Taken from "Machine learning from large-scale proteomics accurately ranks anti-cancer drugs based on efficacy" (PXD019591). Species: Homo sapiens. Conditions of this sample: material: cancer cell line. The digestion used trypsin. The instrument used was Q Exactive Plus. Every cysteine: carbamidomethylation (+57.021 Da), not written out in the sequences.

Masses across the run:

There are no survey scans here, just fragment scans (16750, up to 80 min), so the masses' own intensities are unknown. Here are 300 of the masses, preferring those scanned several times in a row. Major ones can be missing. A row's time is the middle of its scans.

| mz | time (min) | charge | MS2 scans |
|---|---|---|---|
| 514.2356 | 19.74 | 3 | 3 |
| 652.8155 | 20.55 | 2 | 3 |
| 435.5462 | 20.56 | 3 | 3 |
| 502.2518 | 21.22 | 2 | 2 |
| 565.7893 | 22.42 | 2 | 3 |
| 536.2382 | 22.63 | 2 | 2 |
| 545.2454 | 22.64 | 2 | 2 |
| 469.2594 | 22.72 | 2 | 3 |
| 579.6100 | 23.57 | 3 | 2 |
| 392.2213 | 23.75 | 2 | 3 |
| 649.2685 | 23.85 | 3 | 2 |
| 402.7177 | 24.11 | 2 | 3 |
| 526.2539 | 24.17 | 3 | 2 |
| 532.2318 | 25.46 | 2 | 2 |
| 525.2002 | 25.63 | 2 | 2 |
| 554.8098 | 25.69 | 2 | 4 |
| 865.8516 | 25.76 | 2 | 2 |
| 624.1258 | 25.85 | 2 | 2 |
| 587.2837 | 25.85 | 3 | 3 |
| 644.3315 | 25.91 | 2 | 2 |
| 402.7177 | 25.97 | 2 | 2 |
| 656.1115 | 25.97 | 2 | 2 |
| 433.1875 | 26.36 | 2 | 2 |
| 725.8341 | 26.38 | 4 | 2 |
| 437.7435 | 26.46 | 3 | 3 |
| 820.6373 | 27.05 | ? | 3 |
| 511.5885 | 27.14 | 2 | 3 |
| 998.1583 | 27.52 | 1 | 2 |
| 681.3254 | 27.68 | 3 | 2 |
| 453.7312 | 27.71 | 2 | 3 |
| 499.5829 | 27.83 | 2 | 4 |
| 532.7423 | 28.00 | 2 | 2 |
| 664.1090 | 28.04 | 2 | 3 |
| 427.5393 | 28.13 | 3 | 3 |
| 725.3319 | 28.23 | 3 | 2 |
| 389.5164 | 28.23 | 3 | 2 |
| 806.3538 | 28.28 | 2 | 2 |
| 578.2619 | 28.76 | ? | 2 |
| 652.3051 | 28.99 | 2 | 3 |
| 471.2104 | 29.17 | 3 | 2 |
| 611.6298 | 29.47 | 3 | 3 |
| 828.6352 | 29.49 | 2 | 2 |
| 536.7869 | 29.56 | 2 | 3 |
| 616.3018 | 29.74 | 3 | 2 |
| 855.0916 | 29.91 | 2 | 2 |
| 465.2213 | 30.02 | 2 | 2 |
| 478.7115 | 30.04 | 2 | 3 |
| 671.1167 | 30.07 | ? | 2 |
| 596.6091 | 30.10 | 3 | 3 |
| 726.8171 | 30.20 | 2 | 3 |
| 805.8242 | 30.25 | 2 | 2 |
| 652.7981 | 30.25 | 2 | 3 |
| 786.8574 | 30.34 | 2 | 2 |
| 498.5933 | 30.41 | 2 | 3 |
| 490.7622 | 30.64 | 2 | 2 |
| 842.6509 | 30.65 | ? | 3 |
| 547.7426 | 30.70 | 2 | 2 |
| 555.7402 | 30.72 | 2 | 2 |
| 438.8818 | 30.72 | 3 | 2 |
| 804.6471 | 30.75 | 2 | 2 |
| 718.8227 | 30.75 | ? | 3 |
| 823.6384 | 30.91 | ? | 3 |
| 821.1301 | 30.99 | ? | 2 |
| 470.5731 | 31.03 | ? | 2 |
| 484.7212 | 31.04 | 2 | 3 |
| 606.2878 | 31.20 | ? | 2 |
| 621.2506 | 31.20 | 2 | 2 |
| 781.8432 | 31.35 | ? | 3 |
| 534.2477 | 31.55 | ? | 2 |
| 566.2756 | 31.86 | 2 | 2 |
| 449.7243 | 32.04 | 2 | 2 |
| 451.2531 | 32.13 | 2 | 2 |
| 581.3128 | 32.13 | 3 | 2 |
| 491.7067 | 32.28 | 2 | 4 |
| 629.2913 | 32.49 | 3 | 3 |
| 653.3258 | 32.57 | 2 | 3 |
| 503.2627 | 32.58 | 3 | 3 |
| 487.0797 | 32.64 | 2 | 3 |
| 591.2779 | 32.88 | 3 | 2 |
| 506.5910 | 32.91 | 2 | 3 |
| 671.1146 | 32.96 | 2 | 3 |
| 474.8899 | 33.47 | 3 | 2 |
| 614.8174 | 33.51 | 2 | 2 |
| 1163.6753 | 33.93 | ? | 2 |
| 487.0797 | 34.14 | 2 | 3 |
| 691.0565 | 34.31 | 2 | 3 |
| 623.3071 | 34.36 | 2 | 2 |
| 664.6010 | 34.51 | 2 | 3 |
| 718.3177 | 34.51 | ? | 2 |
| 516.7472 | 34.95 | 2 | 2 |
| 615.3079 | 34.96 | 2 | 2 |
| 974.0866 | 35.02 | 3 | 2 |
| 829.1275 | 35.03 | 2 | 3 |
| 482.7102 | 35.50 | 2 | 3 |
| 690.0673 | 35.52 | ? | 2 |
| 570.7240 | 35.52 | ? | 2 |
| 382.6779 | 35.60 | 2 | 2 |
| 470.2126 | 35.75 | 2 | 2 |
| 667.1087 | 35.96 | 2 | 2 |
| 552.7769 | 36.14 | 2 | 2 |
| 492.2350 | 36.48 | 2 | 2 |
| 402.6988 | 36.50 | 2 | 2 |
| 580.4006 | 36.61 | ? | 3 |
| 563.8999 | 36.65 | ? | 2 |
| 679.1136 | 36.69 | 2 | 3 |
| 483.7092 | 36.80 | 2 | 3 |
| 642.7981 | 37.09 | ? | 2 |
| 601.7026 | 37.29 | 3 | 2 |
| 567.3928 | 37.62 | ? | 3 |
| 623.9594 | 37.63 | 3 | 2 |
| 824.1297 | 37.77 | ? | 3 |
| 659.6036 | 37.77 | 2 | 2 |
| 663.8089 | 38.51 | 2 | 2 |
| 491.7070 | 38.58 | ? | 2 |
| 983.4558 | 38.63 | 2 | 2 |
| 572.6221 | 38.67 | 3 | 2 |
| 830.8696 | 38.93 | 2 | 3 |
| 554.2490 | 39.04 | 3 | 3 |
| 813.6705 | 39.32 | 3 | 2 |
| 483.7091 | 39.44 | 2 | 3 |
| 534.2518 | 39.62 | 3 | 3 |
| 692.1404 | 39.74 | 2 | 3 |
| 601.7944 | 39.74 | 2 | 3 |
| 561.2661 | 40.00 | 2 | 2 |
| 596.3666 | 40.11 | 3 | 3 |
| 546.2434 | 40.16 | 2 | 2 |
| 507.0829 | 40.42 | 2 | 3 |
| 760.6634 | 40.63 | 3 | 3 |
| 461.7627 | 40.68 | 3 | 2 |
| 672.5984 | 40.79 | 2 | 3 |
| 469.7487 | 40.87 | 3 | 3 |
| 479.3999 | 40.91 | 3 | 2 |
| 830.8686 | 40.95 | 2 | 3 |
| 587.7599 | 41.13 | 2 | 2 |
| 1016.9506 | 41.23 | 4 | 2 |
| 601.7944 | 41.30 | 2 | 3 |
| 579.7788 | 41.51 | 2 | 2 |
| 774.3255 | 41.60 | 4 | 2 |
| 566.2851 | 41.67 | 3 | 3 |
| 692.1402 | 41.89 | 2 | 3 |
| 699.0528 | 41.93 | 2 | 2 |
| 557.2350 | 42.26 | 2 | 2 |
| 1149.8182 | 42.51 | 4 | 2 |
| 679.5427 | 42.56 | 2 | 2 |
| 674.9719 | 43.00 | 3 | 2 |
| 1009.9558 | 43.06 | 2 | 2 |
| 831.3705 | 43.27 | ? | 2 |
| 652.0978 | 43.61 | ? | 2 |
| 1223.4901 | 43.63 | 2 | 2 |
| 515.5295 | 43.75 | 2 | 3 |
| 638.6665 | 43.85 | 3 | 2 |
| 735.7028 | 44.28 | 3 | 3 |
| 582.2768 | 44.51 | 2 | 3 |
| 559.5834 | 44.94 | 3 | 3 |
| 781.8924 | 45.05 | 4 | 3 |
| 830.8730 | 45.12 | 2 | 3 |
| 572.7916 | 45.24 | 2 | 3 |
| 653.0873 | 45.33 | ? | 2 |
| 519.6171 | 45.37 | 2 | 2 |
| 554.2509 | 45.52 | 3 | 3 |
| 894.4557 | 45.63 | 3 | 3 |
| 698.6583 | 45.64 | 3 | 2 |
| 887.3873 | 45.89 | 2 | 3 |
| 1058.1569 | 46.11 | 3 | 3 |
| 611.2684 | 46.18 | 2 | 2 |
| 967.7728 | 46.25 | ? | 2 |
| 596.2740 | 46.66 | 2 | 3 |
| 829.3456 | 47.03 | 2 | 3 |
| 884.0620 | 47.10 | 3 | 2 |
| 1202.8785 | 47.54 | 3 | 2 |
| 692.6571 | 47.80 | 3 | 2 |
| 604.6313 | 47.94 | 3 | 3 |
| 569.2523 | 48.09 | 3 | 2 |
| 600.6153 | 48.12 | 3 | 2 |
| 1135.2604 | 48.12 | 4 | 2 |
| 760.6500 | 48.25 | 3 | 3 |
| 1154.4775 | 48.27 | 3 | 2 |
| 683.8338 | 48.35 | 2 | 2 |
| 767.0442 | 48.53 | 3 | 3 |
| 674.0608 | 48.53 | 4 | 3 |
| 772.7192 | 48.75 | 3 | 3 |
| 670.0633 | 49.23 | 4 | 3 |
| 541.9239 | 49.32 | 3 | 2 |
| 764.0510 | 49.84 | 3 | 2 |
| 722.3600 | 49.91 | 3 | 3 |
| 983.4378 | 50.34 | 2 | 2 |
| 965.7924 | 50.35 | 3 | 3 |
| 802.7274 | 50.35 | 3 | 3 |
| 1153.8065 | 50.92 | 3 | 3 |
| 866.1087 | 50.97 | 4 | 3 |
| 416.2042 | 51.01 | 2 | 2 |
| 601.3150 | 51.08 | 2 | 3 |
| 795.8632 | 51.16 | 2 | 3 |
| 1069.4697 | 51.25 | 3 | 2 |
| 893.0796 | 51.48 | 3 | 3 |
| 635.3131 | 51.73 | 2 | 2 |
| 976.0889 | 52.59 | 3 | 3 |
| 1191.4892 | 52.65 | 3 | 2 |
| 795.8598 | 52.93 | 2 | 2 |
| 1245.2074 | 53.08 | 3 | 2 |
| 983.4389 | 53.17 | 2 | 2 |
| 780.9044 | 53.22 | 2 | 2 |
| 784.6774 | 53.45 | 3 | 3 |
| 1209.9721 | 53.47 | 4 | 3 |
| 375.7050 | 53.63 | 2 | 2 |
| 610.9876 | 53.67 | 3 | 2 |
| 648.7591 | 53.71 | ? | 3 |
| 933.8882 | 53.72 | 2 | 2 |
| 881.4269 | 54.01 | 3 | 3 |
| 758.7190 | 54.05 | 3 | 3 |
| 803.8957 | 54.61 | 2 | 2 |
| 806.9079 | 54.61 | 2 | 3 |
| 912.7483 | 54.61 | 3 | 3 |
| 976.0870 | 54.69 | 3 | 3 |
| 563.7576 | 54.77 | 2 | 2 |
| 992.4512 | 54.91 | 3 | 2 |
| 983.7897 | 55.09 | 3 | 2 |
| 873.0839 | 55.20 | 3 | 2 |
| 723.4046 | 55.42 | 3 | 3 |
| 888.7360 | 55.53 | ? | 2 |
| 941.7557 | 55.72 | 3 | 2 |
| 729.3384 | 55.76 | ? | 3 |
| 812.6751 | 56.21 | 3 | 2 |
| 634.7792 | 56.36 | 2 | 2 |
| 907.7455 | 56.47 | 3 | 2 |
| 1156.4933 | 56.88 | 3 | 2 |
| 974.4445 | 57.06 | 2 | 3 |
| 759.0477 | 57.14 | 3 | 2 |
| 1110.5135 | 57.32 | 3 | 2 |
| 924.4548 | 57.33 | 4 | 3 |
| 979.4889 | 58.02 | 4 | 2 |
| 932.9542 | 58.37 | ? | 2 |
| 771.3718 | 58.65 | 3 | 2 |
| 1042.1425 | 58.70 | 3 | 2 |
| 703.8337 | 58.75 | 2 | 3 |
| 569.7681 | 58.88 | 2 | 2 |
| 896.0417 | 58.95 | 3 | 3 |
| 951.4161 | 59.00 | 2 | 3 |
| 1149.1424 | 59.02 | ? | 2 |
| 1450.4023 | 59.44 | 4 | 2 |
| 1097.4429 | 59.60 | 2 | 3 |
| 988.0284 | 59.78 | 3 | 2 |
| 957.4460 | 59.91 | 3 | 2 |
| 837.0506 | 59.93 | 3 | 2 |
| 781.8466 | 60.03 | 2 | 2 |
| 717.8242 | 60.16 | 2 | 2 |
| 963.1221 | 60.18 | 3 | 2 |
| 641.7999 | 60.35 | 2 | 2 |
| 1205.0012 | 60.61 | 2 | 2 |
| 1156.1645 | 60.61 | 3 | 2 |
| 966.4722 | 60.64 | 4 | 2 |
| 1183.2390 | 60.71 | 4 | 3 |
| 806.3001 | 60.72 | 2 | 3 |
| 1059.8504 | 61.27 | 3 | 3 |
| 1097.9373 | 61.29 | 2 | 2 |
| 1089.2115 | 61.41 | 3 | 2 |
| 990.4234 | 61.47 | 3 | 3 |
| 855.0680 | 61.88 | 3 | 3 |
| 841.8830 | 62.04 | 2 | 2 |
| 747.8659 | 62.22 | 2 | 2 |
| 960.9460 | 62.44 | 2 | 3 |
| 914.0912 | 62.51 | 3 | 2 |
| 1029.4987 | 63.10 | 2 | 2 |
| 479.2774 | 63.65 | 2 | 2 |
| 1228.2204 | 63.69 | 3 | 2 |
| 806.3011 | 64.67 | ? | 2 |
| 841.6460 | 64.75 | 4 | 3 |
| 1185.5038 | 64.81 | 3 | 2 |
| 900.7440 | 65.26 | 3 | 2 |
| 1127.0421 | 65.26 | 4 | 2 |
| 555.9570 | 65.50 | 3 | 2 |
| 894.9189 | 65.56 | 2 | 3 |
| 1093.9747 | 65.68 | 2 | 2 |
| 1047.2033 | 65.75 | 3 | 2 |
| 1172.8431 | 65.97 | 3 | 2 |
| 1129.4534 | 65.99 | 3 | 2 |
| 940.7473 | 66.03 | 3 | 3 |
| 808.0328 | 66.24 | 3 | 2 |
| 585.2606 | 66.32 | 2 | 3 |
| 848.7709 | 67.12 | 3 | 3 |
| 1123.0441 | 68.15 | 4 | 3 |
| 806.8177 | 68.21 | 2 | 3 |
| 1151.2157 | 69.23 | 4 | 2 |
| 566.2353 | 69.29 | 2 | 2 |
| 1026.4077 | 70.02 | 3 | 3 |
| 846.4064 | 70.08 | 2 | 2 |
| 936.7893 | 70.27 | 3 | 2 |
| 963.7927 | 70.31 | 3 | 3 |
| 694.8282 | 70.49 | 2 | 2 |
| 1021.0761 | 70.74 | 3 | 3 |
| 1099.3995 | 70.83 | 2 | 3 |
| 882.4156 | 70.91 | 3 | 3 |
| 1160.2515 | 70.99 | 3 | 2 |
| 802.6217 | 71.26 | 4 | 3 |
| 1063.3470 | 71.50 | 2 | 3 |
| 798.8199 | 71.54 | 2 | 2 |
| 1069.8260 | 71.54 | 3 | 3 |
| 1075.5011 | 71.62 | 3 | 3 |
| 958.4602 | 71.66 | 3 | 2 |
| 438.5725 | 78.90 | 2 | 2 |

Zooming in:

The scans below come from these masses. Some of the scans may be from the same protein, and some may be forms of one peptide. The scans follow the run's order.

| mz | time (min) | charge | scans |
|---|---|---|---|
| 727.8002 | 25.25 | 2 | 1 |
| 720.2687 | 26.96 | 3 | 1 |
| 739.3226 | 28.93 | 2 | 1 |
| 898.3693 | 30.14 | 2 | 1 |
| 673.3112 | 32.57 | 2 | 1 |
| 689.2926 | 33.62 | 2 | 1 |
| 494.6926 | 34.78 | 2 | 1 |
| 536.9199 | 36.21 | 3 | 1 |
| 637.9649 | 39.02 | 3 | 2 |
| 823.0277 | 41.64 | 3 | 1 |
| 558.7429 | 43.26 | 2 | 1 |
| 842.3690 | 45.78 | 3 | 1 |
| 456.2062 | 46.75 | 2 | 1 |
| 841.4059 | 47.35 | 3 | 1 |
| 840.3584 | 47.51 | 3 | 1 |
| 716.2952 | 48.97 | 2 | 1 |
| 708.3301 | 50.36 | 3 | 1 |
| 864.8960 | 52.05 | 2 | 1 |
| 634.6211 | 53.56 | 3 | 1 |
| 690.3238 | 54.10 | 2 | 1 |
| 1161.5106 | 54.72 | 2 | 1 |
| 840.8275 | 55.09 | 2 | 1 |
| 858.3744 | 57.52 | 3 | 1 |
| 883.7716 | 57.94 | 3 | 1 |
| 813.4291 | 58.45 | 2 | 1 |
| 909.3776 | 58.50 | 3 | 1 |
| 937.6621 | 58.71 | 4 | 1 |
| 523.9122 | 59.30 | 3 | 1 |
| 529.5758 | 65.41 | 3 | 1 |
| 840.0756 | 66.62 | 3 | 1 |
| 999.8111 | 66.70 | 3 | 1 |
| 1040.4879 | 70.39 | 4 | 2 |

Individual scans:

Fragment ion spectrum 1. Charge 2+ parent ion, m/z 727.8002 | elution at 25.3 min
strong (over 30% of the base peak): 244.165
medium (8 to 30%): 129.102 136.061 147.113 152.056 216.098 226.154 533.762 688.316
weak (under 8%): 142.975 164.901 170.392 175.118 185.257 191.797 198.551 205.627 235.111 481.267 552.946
Peptide: SQSFTHS(+79.97)PSGDPK
ID confidence: 65%
Could also be: SQSFTHSPS(+79.97)GDPK, 10%; SQSFT(+79.97)HSPSGDPK, 5%
The fragments leave the site open.
Fragment assignments under the best match:
244.165 y2
129.102 y1-18
216.098 b2
226.154 y2-18
688.316 b6
147.113 y1

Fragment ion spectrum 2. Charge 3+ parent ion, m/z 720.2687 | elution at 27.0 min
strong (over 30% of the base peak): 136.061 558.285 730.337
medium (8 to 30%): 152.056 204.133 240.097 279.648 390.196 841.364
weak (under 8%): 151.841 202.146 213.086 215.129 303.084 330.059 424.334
Peptide: ETEEQDSDS(+79.97)AEQGDPAGEGK
ID confidence: 25%
Could also be: ETEEQDS(+79.97)DSAEQGDPAGEGK, 20%; ET(+79.97)EEQDSDSAEQGDPAGEGK, 15%
The fragments leave the site open.
Fragment assignments under the best match:
558.285 y6
730.337 y8
390.196 y4
279.648 y6^2+
841.364 y9-17
204.133 y2
213.086 b2-18

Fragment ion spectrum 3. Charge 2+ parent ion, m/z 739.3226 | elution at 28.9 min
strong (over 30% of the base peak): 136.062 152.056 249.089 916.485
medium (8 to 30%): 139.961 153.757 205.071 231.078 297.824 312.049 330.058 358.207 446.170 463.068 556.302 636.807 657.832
Peptide: M(+15.99)TGSAPPPS(+79.97)PTPNK
ID confidence: 80%
Could also be: M(+15.99)TGSAPPPSPT(+79.97)PNK, 5%
The fragments leave the site open.
Fragment assignments under the best match:
916.485 y9-98
249.089 b2
446.170 b5-18
556.302 y5
358.207 y3
231.078 b2-18

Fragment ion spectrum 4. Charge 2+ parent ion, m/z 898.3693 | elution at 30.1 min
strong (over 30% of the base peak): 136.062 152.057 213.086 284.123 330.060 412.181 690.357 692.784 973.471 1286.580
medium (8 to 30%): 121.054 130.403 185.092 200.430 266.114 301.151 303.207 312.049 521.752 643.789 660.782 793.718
Peptide: DPAQPM(+15.99)S(+79.97)PGEATQSGAR
ID confidence: 90%
Could also be: nothing close
Fragment assignments:
973.471 y10
692.784 y13^2+
1286.580 y13-98
690.357 y7
284.123 b3
213.086 b2
412.181 b4
643.789 y13-98^2+
301.151 internal ATQ
660.782 y13-64^2+
185.092 a2
521.752 y11-98^2+
266.114 b3-18

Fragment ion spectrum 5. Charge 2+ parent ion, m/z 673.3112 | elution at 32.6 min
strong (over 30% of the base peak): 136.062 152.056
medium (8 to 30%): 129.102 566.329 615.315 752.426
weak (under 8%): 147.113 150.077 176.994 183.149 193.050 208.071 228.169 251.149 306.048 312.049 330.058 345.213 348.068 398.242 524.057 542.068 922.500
Peptide: KVTS(+79.97)PLQS(+79.97)PTK
ID confidence: 75%
Could also be: KVT(+79.97)SPLQS(+79.97)PTK, 10%
The fragments leave the site open.
Fragment assignments under the best match:
129.102 y1-18
752.426 y7-98
398.242 b4-98
345.213 y3
147.113 y1
228.169 b2

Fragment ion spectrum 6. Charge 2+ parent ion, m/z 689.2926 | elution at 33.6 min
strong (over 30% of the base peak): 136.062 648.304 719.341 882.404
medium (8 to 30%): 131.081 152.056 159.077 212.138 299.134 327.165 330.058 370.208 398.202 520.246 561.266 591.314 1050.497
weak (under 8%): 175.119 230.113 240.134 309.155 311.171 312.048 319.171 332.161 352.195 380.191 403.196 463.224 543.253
Peptide: SAAS(+79.97)VYAGAGGSGSR
ID confidence: 99%
Could also be: nothing close
Fragment assignments:
882.404 y10
719.341 y9
648.304 y8
520.246 y6
299.134 b4-98
398.202 b5-98
159.077 b2
561.266 b6-98
1050.497 y12-98
131.081 a2
230.113 b3
175.119 y1
463.224 y5
319.171 y3

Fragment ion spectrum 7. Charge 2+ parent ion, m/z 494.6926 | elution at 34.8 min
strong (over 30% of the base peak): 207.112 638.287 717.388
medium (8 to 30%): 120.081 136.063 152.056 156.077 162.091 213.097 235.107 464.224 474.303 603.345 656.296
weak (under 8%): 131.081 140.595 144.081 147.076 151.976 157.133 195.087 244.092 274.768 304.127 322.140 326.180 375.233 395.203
Peptide: SFSSSS(+79.97)IGH
ID confidence: 70%
Could also be: SFSS(+79.97)SSIGH, 15%; SFSSS(+79.97)SIGH, 10%
The fragments leave the site open.
Fragment assignments under the best match:
207.112 a2
120.081 imm F
156.077 y1
213.097 y2
235.107 b2
656.296 y7-98
395.203 y4-98
326.180 y3
322.140 b3
195.087 y2-18
304.127 b3-18

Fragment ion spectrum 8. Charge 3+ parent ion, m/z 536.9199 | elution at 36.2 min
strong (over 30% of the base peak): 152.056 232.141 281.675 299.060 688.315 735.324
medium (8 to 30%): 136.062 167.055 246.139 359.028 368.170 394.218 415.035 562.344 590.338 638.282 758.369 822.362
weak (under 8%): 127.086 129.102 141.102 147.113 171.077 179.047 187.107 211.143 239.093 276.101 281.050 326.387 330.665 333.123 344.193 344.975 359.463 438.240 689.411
Peptide: RAPS(+79.97)PVVSPTEM(+15.99)NK
ID confidence: 99%
Could also be: nothing close
Fragment assignments:
688.315 b6
735.324 y6
368.170 y6^2+
590.338 b6-98
394.218 b4-98
822.362 y7
758.369 y7-64
246.139 b5-98^2+
638.282 y5
689.411 b7-98
129.102 y1-18
344.193 y3-64
147.113 y1

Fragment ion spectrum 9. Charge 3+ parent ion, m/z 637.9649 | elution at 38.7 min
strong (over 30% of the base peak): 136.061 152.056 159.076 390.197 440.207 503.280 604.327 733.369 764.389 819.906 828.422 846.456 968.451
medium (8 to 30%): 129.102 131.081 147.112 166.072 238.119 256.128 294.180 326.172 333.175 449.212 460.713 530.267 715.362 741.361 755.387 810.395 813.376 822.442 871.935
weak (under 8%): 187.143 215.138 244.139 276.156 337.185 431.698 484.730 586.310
Peptide: ASQSRPNS(+79.97)SALETLGGEK
ID confidence: 70%
Could also be: ASQSRPNSS(+79.97)ALETLGGEK, 30%
The fragments leave the site open.
Fragment assignments under the best match:
846.456 y8
604.327 y6
764.389 y15-98^2+
733.369 y7
390.197 y4
503.280 y5
828.422 y16-98^2+
159.076 b2
968.451 b10-98
871.935 y17-98^2+
530.267 b5
715.362 y7-18
813.376 y15^2+
131.081 a2
147.112 y1
129.102 y1-18
449.212 b9-98^2+
741.361 b7
333.175 y3
244.139 internal SR
276.156 y2
215.138 internal TL
484.730 b10-98^2+
187.143 internal TL-28

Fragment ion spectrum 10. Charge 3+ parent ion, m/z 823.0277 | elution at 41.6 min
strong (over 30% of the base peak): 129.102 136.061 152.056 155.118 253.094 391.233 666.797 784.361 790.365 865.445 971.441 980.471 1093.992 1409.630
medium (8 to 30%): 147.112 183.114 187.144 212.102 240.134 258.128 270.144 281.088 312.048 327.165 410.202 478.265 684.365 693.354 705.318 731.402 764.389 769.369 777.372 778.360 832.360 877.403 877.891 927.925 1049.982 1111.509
Peptide: S(+79.97)ISGTSTSEKPNSMDTANTSPFK
ID confidence: 98%
Could also be: nothing close
Fragment assignments:
1409.630 y13
980.471 y9
391.233 y3
790.365 precursor-98^3+
971.441 y18^2+
129.102 y1-18
1093.992 y21^2+
865.445 y8
253.094 a2
769.369 y14^2+
1111.509 y10
693.354 y6
478.265 y4
927.925 y17^2+
183.114 b2-98
270.144 b3-98
832.360 b9-98
764.389 y7
327.165 b4-98
877.403 y16^2+
212.102 internal PN
147.112 y1
281.088 b2
705.318 y13^2+

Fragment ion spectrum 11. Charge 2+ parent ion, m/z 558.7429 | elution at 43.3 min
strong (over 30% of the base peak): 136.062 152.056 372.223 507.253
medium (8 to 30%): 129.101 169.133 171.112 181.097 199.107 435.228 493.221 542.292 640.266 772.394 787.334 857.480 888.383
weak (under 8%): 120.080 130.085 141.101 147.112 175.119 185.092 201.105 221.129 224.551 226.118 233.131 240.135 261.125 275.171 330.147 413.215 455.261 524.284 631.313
Peptide: MPTFST(+79.97)PGAK
ID confidence: 90%
Could also be: MPTFS(+79.97)TPGAK, 10%
The fragments leave the site open.
Fragment assignments under the best match:
372.223 y4
787.334 y7
888.383 y8
129.101 y1-18
493.221 y9^2+
542.292 y6-98
640.266 y6
330.147 b3
455.261 y5-98
226.118 internal PGA
275.171 y3
130.085 y1-17
147.112 y1
120.080 imm F
201.105 a2

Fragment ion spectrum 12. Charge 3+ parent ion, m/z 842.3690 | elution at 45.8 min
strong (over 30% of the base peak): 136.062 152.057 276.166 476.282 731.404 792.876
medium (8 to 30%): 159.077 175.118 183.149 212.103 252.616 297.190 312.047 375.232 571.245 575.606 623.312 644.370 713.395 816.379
Peptide: ASASGSGAQVGGPIS(+79.97)SGSSASS(+79.97)VTVTR
ID confidence: 25%
Could also be: ASASGSGAQVGGPISS(+79.97)GSSASS(+79.97)VTVTR, 20%; ASASGSGAQVGGPISSGS(+79.97)SASS(+79.97)VTVTR, 20%; ASASGSGAQVGGPISSGSS(+79.97)ASS(+79.97)VTVTR, 15%
The fragments leave the site open.
Fragment assignments under the best match:
476.282 y4
276.166 y2
731.404 y7-98
175.118 y1
644.370 y6-98
816.379 b10
375.232 y3
159.077 b2
571.245 b8-18
212.103 b3-18

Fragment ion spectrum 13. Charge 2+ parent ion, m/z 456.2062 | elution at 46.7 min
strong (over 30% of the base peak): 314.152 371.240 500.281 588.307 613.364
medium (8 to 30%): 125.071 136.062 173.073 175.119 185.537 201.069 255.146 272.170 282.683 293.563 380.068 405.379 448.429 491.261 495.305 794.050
Peptide: S(+79.97)MLEVPR
ID confidence: 99%
Could also be: nothing close
Fragment assignments:
500.281 y4
613.364 y5
314.152 b3-98
371.240 y3
175.119 y1
272.170 y2
255.146 y2-17
201.069 b2-98

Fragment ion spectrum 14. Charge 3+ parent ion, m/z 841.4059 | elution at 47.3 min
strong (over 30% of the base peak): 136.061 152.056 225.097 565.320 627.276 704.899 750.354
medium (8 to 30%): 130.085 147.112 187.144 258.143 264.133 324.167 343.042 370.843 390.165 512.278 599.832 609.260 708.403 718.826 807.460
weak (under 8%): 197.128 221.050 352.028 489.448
Peptide: SHVSSEPYEPIS(+79.97)PPQVPVVHEK
ID confidence: 90%
Could also be: nothing close
Fragment assignments:
225.097 b2
565.320 y10^2+
704.899 y13-98^2+
627.276 b6
708.403 y6
599.832 y11-98^2+
609.260 b6-18
807.460 y7
258.143 y2-18
512.278 y4
324.167 b3
390.165 internal EPY
130.085 y1-17
147.112 y1
197.128 internal VP

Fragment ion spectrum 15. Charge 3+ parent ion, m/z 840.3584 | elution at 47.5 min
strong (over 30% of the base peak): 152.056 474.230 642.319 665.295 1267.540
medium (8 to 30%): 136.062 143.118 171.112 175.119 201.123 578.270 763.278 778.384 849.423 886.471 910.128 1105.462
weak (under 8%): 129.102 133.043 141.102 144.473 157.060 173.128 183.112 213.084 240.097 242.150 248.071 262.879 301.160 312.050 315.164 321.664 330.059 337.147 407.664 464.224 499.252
Peptide: SPGASVSSSLTS(+79.97)LCSSSSDPAPSDR
ID confidence: 10%
Could also be: SPGASVS(+79.97)SSLTSLCSSSSDPAPSDR, 10%; S(+79.97)PGASVSSSLTSLCSSSSDPAPSDR, 5%; SPGASVSS(+79.97)SLTSLCSSSSDPAPSDR, 5%
The fragments leave the site open.
Fragment assignments under the best match:
642.319 y6
474.230 y4
175.119 y1
499.252 b6
133.043 imm C(cam)
321.664 y6^2+
315.164 internal GASV

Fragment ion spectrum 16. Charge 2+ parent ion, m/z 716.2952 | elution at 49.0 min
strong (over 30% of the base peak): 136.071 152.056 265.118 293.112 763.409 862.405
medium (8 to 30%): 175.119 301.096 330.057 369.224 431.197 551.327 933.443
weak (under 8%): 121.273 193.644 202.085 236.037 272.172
Peptide: YEYDPDIS(+79.97)PPR
ID confidence: 99%
Could also be: nothing close
Fragment assignments:
763.409 y7-98
265.118 a2
293.112 b2
369.224 y3
551.327 y5-98
175.119 y1
431.197 y7^2+
272.172 y2

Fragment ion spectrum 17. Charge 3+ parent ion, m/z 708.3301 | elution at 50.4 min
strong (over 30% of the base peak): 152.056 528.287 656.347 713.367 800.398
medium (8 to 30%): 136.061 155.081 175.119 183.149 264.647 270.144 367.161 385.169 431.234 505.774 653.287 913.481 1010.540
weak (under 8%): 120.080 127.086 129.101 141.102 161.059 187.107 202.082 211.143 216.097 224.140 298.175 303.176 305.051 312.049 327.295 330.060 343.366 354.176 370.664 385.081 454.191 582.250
Peptide: SSIDSQAS(+79.97)LSGPLSGGAPGAGAR
ID confidence: 25%
Could also be: S(+79.97)SIDSQASLSGPLSGGAPGAGAR, 25%; SS(+79.97)IDSQASLSGPLSGGAPGAGAR, 20%; SSIDSQASLS(+79.97)GPLSGGAPGAGAR, 10%
The fragments leave the site open.
Fragment assignments under the best match:
713.367 y9
800.398 y10
528.287 y6
656.347 y8
264.647 y6^2+
1010.540 y12
913.481 y11
183.149 internal PL-28
175.119 y1
385.169 b4-18
431.234 y5
270.144 b3-18
155.081 internal GP
505.774 y12^2+
211.143 internal PL
127.086 internal GP-28
202.082 internal SGG
298.175 internal PLS
216.097 internal SQ
303.176 y3
354.176 internal PGAGA

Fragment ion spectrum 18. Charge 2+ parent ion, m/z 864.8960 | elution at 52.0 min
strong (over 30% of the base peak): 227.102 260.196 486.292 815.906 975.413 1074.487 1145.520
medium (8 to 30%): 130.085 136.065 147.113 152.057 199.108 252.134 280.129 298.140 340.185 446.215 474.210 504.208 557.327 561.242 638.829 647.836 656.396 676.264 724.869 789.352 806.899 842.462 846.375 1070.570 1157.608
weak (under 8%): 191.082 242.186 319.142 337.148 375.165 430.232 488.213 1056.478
Peptide: (+42.01)-AS(+79.97)PGHSDLGEVAPEIK
ID confidence: 99%
Could also be: nothing close
Fragment assignments:
815.906 precursor-98^2+
486.292 y4
1145.520 b12-98
260.196 y2
227.102 internal PE
1074.487 b11-98
975.413 b10-98
724.869 y14^2+
1157.608 y11
557.327 y5
676.264 b7-98
474.210 b5-98
789.352 b8-98
147.113 y1
842.462 y8
340.185 internal PEI
647.836 y12^2+
1070.570 y10
846.375 b9-98
638.829 y12-18^2+
130.085 y1-17
561.242 b6-98
656.396 y6
199.108 internal PE-28
280.129 b3-98
298.140 internal APE
488.213 b10-98^2+
337.148 b4-98
242.186 y2-18

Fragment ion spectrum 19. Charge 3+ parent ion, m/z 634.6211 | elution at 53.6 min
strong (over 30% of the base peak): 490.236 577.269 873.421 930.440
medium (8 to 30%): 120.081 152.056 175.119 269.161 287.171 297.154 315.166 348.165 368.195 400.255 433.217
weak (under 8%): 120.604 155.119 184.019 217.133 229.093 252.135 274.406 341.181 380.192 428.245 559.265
Peptide: GGSLLAGGGGFGGGS(+79.97)LSGGGGSR
ID confidence: 90%
Could also be: nothing close
Fragment assignments:
577.269 y7
490.236 y6
930.440 y12-98
873.421 y11-98
297.154 b4-18
120.081 imm F
287.171 a4
400.255 a5
315.166 b4
433.217 y5
175.119 y1
428.245 b5
229.093 internal GGGG
380.192 y9-98^2+

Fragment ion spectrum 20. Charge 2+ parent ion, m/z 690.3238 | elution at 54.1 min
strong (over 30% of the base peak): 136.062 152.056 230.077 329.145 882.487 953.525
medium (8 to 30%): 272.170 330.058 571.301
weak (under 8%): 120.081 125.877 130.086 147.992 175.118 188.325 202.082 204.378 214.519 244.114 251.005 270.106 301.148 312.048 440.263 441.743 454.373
Peptide: NDVAPTLMS(+79.97)VPR
ID confidence: 99%
Could also be: nothing close
Fragment assignments:
882.487 y8-98
230.077 b2
329.145 b3
953.525 y9-98
571.301 y5-98
272.170 y2
202.082 a2
440.263 y4-98
441.743 y8-98^2+
175.118 y1
301.148 a3

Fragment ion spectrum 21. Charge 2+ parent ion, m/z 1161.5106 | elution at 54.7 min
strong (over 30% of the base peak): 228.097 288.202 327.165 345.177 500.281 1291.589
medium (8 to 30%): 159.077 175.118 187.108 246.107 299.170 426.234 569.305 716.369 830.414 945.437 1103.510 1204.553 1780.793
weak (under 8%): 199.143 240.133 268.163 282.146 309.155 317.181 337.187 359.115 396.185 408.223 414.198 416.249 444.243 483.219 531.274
Peptide: SASVVSSDSISTSADNFS(+79.97)PDLR
ID confidence: 99%
Could also be: nothing close
Fragment assignments:
288.202 y2
327.165 b4-18
1291.589 y12-98
228.097 b3-18
500.281 y4
345.177 b4
1204.553 y11-98
1103.510 b12-18
830.414 y7-98
945.437 y8-98
716.369 y6-98
246.107 b3
1780.793 y17-98
175.118 y1
159.077 b2
569.305 y5-98
426.234 b5-18
187.108 internal SV
444.243 b5
416.249 a5
199.143 internal VV
531.274 b6
317.181 a4

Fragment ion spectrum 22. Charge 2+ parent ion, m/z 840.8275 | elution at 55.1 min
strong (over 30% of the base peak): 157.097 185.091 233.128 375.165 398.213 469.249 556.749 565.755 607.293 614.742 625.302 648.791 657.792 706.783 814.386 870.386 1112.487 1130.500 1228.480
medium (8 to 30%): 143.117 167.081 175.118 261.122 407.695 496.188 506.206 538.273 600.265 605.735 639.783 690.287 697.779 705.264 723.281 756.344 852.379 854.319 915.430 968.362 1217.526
Peptide: GLPSPYNMS(+79.97)SAPGS(+79.97)R
ID confidence: 70%
Could also be: GLPSPYNMSS(+79.97)APGS(+79.97)R, 25%
The fragments leave the site open.
Fragment assignments under the best match:
614.742 y11-98^2+
398.213 y4-98
706.783 y13-98^2+
375.165 internal PYN
1228.480 y11-98
469.249 y5-98
143.117 a2
968.362 y9-98
496.188 y4
506.206 internal PYNM
690.287 internal PSPYNM
854.319 y8-98
723.281 y7-98
175.118 y1

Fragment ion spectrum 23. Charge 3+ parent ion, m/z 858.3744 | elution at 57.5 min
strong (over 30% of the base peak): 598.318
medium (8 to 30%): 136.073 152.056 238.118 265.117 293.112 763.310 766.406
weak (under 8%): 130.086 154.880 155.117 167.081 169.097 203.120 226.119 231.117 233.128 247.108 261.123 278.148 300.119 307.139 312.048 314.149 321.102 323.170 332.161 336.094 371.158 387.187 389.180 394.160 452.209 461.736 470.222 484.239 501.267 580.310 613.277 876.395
Peptide: YETPSDAIEVIS(+79.97)PASS(+79.97)PAPPQEK
ID confidence: 55%
Could also be: YETPS(+79.97)DAIEVISPASS(+79.97)PAPPQEK, 15%; YETPSDAIEVIS(+79.97)PAS(+79.97)SPAPPQEK, 10%
The fragments leave the site open.
Fragment assignments under the best match:
598.318 y5
265.117 a2
293.112 b2
766.406 y7
136.073 imm Y
613.277 internal PSDAIE
580.310 y5-18
501.267 y4
394.160 b3
371.158 internal PSDA
484.239 y4-17
300.119 internal PSD
461.736 y9-98^2+
387.187 y3-17
336.094 internal S(+79.97)PA
323.170 internal PPQ
226.119 internal PQ
169.097 internal PA
130.086 y1-17

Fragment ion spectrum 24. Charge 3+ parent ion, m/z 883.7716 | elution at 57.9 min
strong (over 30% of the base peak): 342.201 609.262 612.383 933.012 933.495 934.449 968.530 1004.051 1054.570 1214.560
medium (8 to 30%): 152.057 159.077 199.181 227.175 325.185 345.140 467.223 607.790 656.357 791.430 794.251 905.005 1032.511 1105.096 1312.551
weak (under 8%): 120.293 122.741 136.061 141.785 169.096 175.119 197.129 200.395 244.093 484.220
Peptide: no peptide assigned

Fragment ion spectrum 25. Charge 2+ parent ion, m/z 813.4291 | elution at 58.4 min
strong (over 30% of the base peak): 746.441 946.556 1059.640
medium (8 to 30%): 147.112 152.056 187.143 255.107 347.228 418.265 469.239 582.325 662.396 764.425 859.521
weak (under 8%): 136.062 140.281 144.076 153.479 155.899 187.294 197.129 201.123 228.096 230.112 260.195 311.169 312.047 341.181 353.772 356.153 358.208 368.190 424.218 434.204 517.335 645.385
Peptide: LT(+79.97)GSQLSITQVASIK
ID confidence: 55%
Could also be: LTGS(+79.97)QLSITQVASIK, 40%
The fragments leave the site open.
Fragment assignments under the best match:
946.556 y9
746.441 y7
1059.640 y10
418.265 y4
859.521 y8
582.325 b6-98
469.239 b5-98
347.228 y3
147.112 y1
645.385 y6
341.181 b4-98
517.335 y5
201.123 internal LS
260.195 y2
197.129 b2-98
230.112 internal TQ

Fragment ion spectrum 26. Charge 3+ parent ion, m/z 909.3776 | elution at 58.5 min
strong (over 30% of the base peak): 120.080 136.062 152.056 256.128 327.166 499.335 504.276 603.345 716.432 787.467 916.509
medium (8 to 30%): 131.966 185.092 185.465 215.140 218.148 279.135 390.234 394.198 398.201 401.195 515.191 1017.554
Peptide: M(+15.99)SES(+79.97)PTPCSGSSFEETEALVNTAAK
ID confidence: 40%
Could also be: M(+15.99)SESPT(+79.97)PCSGSSFEETEALVNTAAK, 20%; M(+15.99)S(+79.97)ESPTPCSGSSFEETEALVNTAAK, 10%; M(+15.99)SESPTPCSGSS(+79.97)FEETEALVNTAAK, 10%
The fragments leave the site open.
Fragment assignments under the best match:
787.467 y8
603.345 y6
504.276 y5
716.432 y7
120.080 imm F
916.509 y9
1017.554 y10
390.234 y4
218.148 y2

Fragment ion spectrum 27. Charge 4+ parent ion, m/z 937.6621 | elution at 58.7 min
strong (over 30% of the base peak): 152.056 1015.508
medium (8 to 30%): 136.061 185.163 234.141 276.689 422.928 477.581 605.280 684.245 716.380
Peptide: no peptide assigned

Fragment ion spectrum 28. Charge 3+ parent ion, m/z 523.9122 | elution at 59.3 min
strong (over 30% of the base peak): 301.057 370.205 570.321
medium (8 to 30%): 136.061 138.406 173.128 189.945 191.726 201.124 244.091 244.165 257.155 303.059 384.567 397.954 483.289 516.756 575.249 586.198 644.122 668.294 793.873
Peptide: ISMQDVDLSLGS(+79.97)PK
ID confidence: 90%
Could also be: nothing close
Fragment assignments:
370.205 y4-98
570.321 y6-98
668.294 y6
244.165 y2
483.289 y5-98
244.091 internal QD
575.249 b5
173.128 a2
201.124 b2

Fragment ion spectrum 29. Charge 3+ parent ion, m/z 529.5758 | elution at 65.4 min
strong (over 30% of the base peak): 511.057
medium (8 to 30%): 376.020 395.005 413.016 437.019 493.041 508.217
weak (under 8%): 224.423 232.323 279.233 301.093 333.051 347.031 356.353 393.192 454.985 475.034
Peptide: TVQS(+79.97)LEIDLDSMR
ID confidence: 40%
Could also be: T(+79.97)VQSLEIDLDSMR, 20%
The fragments leave the site open.
Fragment assignments under the best match:
508.217 y4
393.192 y3

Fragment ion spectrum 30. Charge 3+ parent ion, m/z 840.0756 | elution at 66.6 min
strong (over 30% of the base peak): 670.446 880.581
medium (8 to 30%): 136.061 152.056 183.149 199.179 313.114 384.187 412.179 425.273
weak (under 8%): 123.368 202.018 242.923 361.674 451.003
Peptide: (-17.03)-QSNVEDS(+79.97)PEKTCSIPIPTIIVK
ID confidence: 40%
Could also be: (-17.03)-QSNVEDSPEKTCS(+79.97)IPIPTIIVK, 10%; (-17.03)-QSNVEDSPEKT(+79.97)CSIPIPTIIVK, 5%
The fragments leave the site open.
Fragment assignments under the best match:
880.581 y8
670.446 y6
425.273 internal IPTI
412.179 b4
384.187 a4
313.114 b3

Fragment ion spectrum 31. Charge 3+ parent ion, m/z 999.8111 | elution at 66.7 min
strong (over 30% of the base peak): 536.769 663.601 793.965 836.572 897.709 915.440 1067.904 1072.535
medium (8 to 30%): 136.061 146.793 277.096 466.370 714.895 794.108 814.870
Peptide: LPTAPFGCAPGTSFLQVT(+79.97)PPTSQNTTAR
ID confidence: 30%
Could also be: LPTAPFGCAPGTS(+79.97)FLQVTPPTSQNTTAR, 15%; LPTAPFGCAPGT(+79.97)SFLQVTPPTSQNTTAR, 10%
The fragments leave the site open.
Fragment assignments under the best match:
536.769 y10^2+
1072.535 y10
915.440 b9

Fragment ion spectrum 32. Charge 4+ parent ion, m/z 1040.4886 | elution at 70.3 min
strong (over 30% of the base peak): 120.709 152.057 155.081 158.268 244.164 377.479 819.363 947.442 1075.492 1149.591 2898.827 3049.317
Peptide: GPLPSPTAGLEESSGQGPSS(+79.97)PVALLGQVQDFQQSAECQPK
ID confidence: 30%
Could also be: GPLPSPTAGLEESS(+79.97)GQGPSSPVALLGQVQDFQQSAECQPK, 10%; GPLPSPTAGLEESSGQGPS(+79.97)SPVALLGQVQDFQQSAECQPK, 10%; GPLPS(+79.97)PTAGLEESSGQGPSSPVALLGQVQDFQQSAECQPK, 5%
The fragments leave the site open.
Fragment assignments under the best match:
819.363 y7
244.164 y2
1075.492 y9
155.081 b2
1149.591 b12
947.442 y8

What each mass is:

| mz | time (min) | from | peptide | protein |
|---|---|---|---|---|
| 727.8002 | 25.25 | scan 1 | SQSFTHS(+79.97)PSGDPK (site uncertain) | CEP170B |
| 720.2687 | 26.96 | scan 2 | ETEEQDSDS(+79.97)AEQGDPAGEGK (only a guess) | TRIM16, if the peptide is right |
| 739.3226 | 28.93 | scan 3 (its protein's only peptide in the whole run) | M(+15.99)TGSAPPPS(+79.97)PTPNK (site uncertain) | ZMYM2 (rests on one peptide) |
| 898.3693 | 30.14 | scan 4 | DPAQPM(+15.99)S(+79.97)PGEATQSGAR | MYBBP1A |
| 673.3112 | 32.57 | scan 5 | KVTS(+79.97)PLQS(+79.97)PTK (site uncertain) | PLEKHA7 |
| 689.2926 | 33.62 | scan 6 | SAAS(+79.97)VYAGAGGSGSR | KRT18 (or a close relative) |
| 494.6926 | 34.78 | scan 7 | SFSSSS(+79.97)IGH (site uncertain) | DSP |
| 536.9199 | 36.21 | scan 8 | RAPS(+79.97)PVVSPTEM(+15.99)NK | SHANK2 |
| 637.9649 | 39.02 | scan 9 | ASQSRPNS(+79.97)SALETLGGEK (site uncertain) | STK10 |
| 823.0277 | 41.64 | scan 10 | S(+79.97)ISGTSTSEKPNSMDTANTSPFK | RASAL2 |
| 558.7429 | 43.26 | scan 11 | MPTFST(+79.97)PGAK (site uncertain) | AHNAK |
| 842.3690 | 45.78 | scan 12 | ASASGSGAQVGGPIS(+79.97)SGSSASS(+79.97)VTVTR (only a guess) | LMNA, if the peptide is right |
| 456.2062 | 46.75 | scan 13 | S(+79.97)MLEVPR | PLEKHA7 (or a close relative) |
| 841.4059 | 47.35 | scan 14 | SHVSSEPYEPIS(+79.97)PPQVPVVHEK | NCOR1 |
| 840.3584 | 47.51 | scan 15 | SPGASVSSSLTS(+79.97)LCSSSSDPAPSDR (only a guess) | NHSL3, if the peptide is right |
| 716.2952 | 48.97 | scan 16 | YEYDPDIS(+79.97)PPR | BUD13 |
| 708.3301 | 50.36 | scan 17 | SSIDSQAS(+79.97)LSGPLSGGAPGAGAR (only a guess) | CCDC85C, if the peptide is right |
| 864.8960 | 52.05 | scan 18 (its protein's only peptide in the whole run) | (+42.01)-AS(+79.97)PGHSDLGEVAPEIK | URGCP (rests on one peptide) |
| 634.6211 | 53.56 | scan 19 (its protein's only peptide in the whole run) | GGSLLAGGGGFGGGS(+79.97)LSGGGGSR | KRT15 (or a close relative), a contaminant (rests on one peptide) |
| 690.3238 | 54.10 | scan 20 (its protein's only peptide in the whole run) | NDVAPTLMS(+79.97)VPR | CDH1 (rests on one peptide) |
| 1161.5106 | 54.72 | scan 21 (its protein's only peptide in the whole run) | SASVVSSDSISTSADNFS(+79.97)PDLR | MTMR2 (rests on one peptide) |
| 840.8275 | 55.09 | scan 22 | GLPSPYNMS(+79.97)SAPGS(+79.97)R (site uncertain) | DSP |
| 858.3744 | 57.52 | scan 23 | YETPSDAIEVIS(+79.97)PASS(+79.97)PAPPQEK (uncertain) | NCOR1, if the peptide is right |
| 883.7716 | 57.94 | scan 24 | no label | - |
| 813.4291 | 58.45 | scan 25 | LT(+79.97)GSQLSITQVASIK (site uncertain) | RASAL2 |
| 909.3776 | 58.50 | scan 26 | M(+15.99)SES(+79.97)PTPCSGSSFEETEALVNTAAK (only a guess) | TACC2, if the peptide is right |
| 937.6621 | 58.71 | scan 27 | no label | - |
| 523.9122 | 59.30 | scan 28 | ISMQDVDLSLGS(+79.97)PK | AHNAK |
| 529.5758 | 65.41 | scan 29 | TVQS(+79.97)LEIDLDSMR (only a guess) | KRT18 (or a close relative), if the peptide is right |
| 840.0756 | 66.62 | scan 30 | (-17.03)-QSNVEDS(+79.97)PEKTCSIPIPTIIVK (only a guess) | SHANK2, if the peptide is right |
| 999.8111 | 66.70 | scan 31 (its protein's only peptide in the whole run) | LPTAPFGCAPGTSFLQVT(+79.97)PPTSQNTTAR (only a guess) | ZNF280C, if the peptide is right (rests on one peptide) |
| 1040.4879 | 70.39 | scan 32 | GPLPSPTAGLEESSGQGPSS(+79.97)PVALLGQVQDFQQSAECQPK (only a guess) | PLEKHG3, if the peptide is right |

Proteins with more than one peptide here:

- Scans 5 and 13: 2 peptides of Pleckstrin homology domain-containing family A member 7 (PLEKHA7, Q6IQ23). These scans cover residues 556-562 and 900-910 of its 1121 residues. 1 of the peptides could also come from a close relative.
- Scans 7 and 22: 2 peptides of Desmoplakin (DSP, P15924). These scans cover residues 2812-2826 and 2863-2871 of its 2871 residues.
- Scans 10 and 25: 2 peptides of Ras GTPase-activating protein nGAP (RASAL2, Q9UJF2). These scans cover residues 16-38 and 733-747 of its 1139 residues.
- Scans 11 and 28: 2 peptides of Neuroblast differentiation-associated protein AHNAK (AHNAK, Q09666). These scans cover residues 500-513 and 633-642 of its 5890 residues.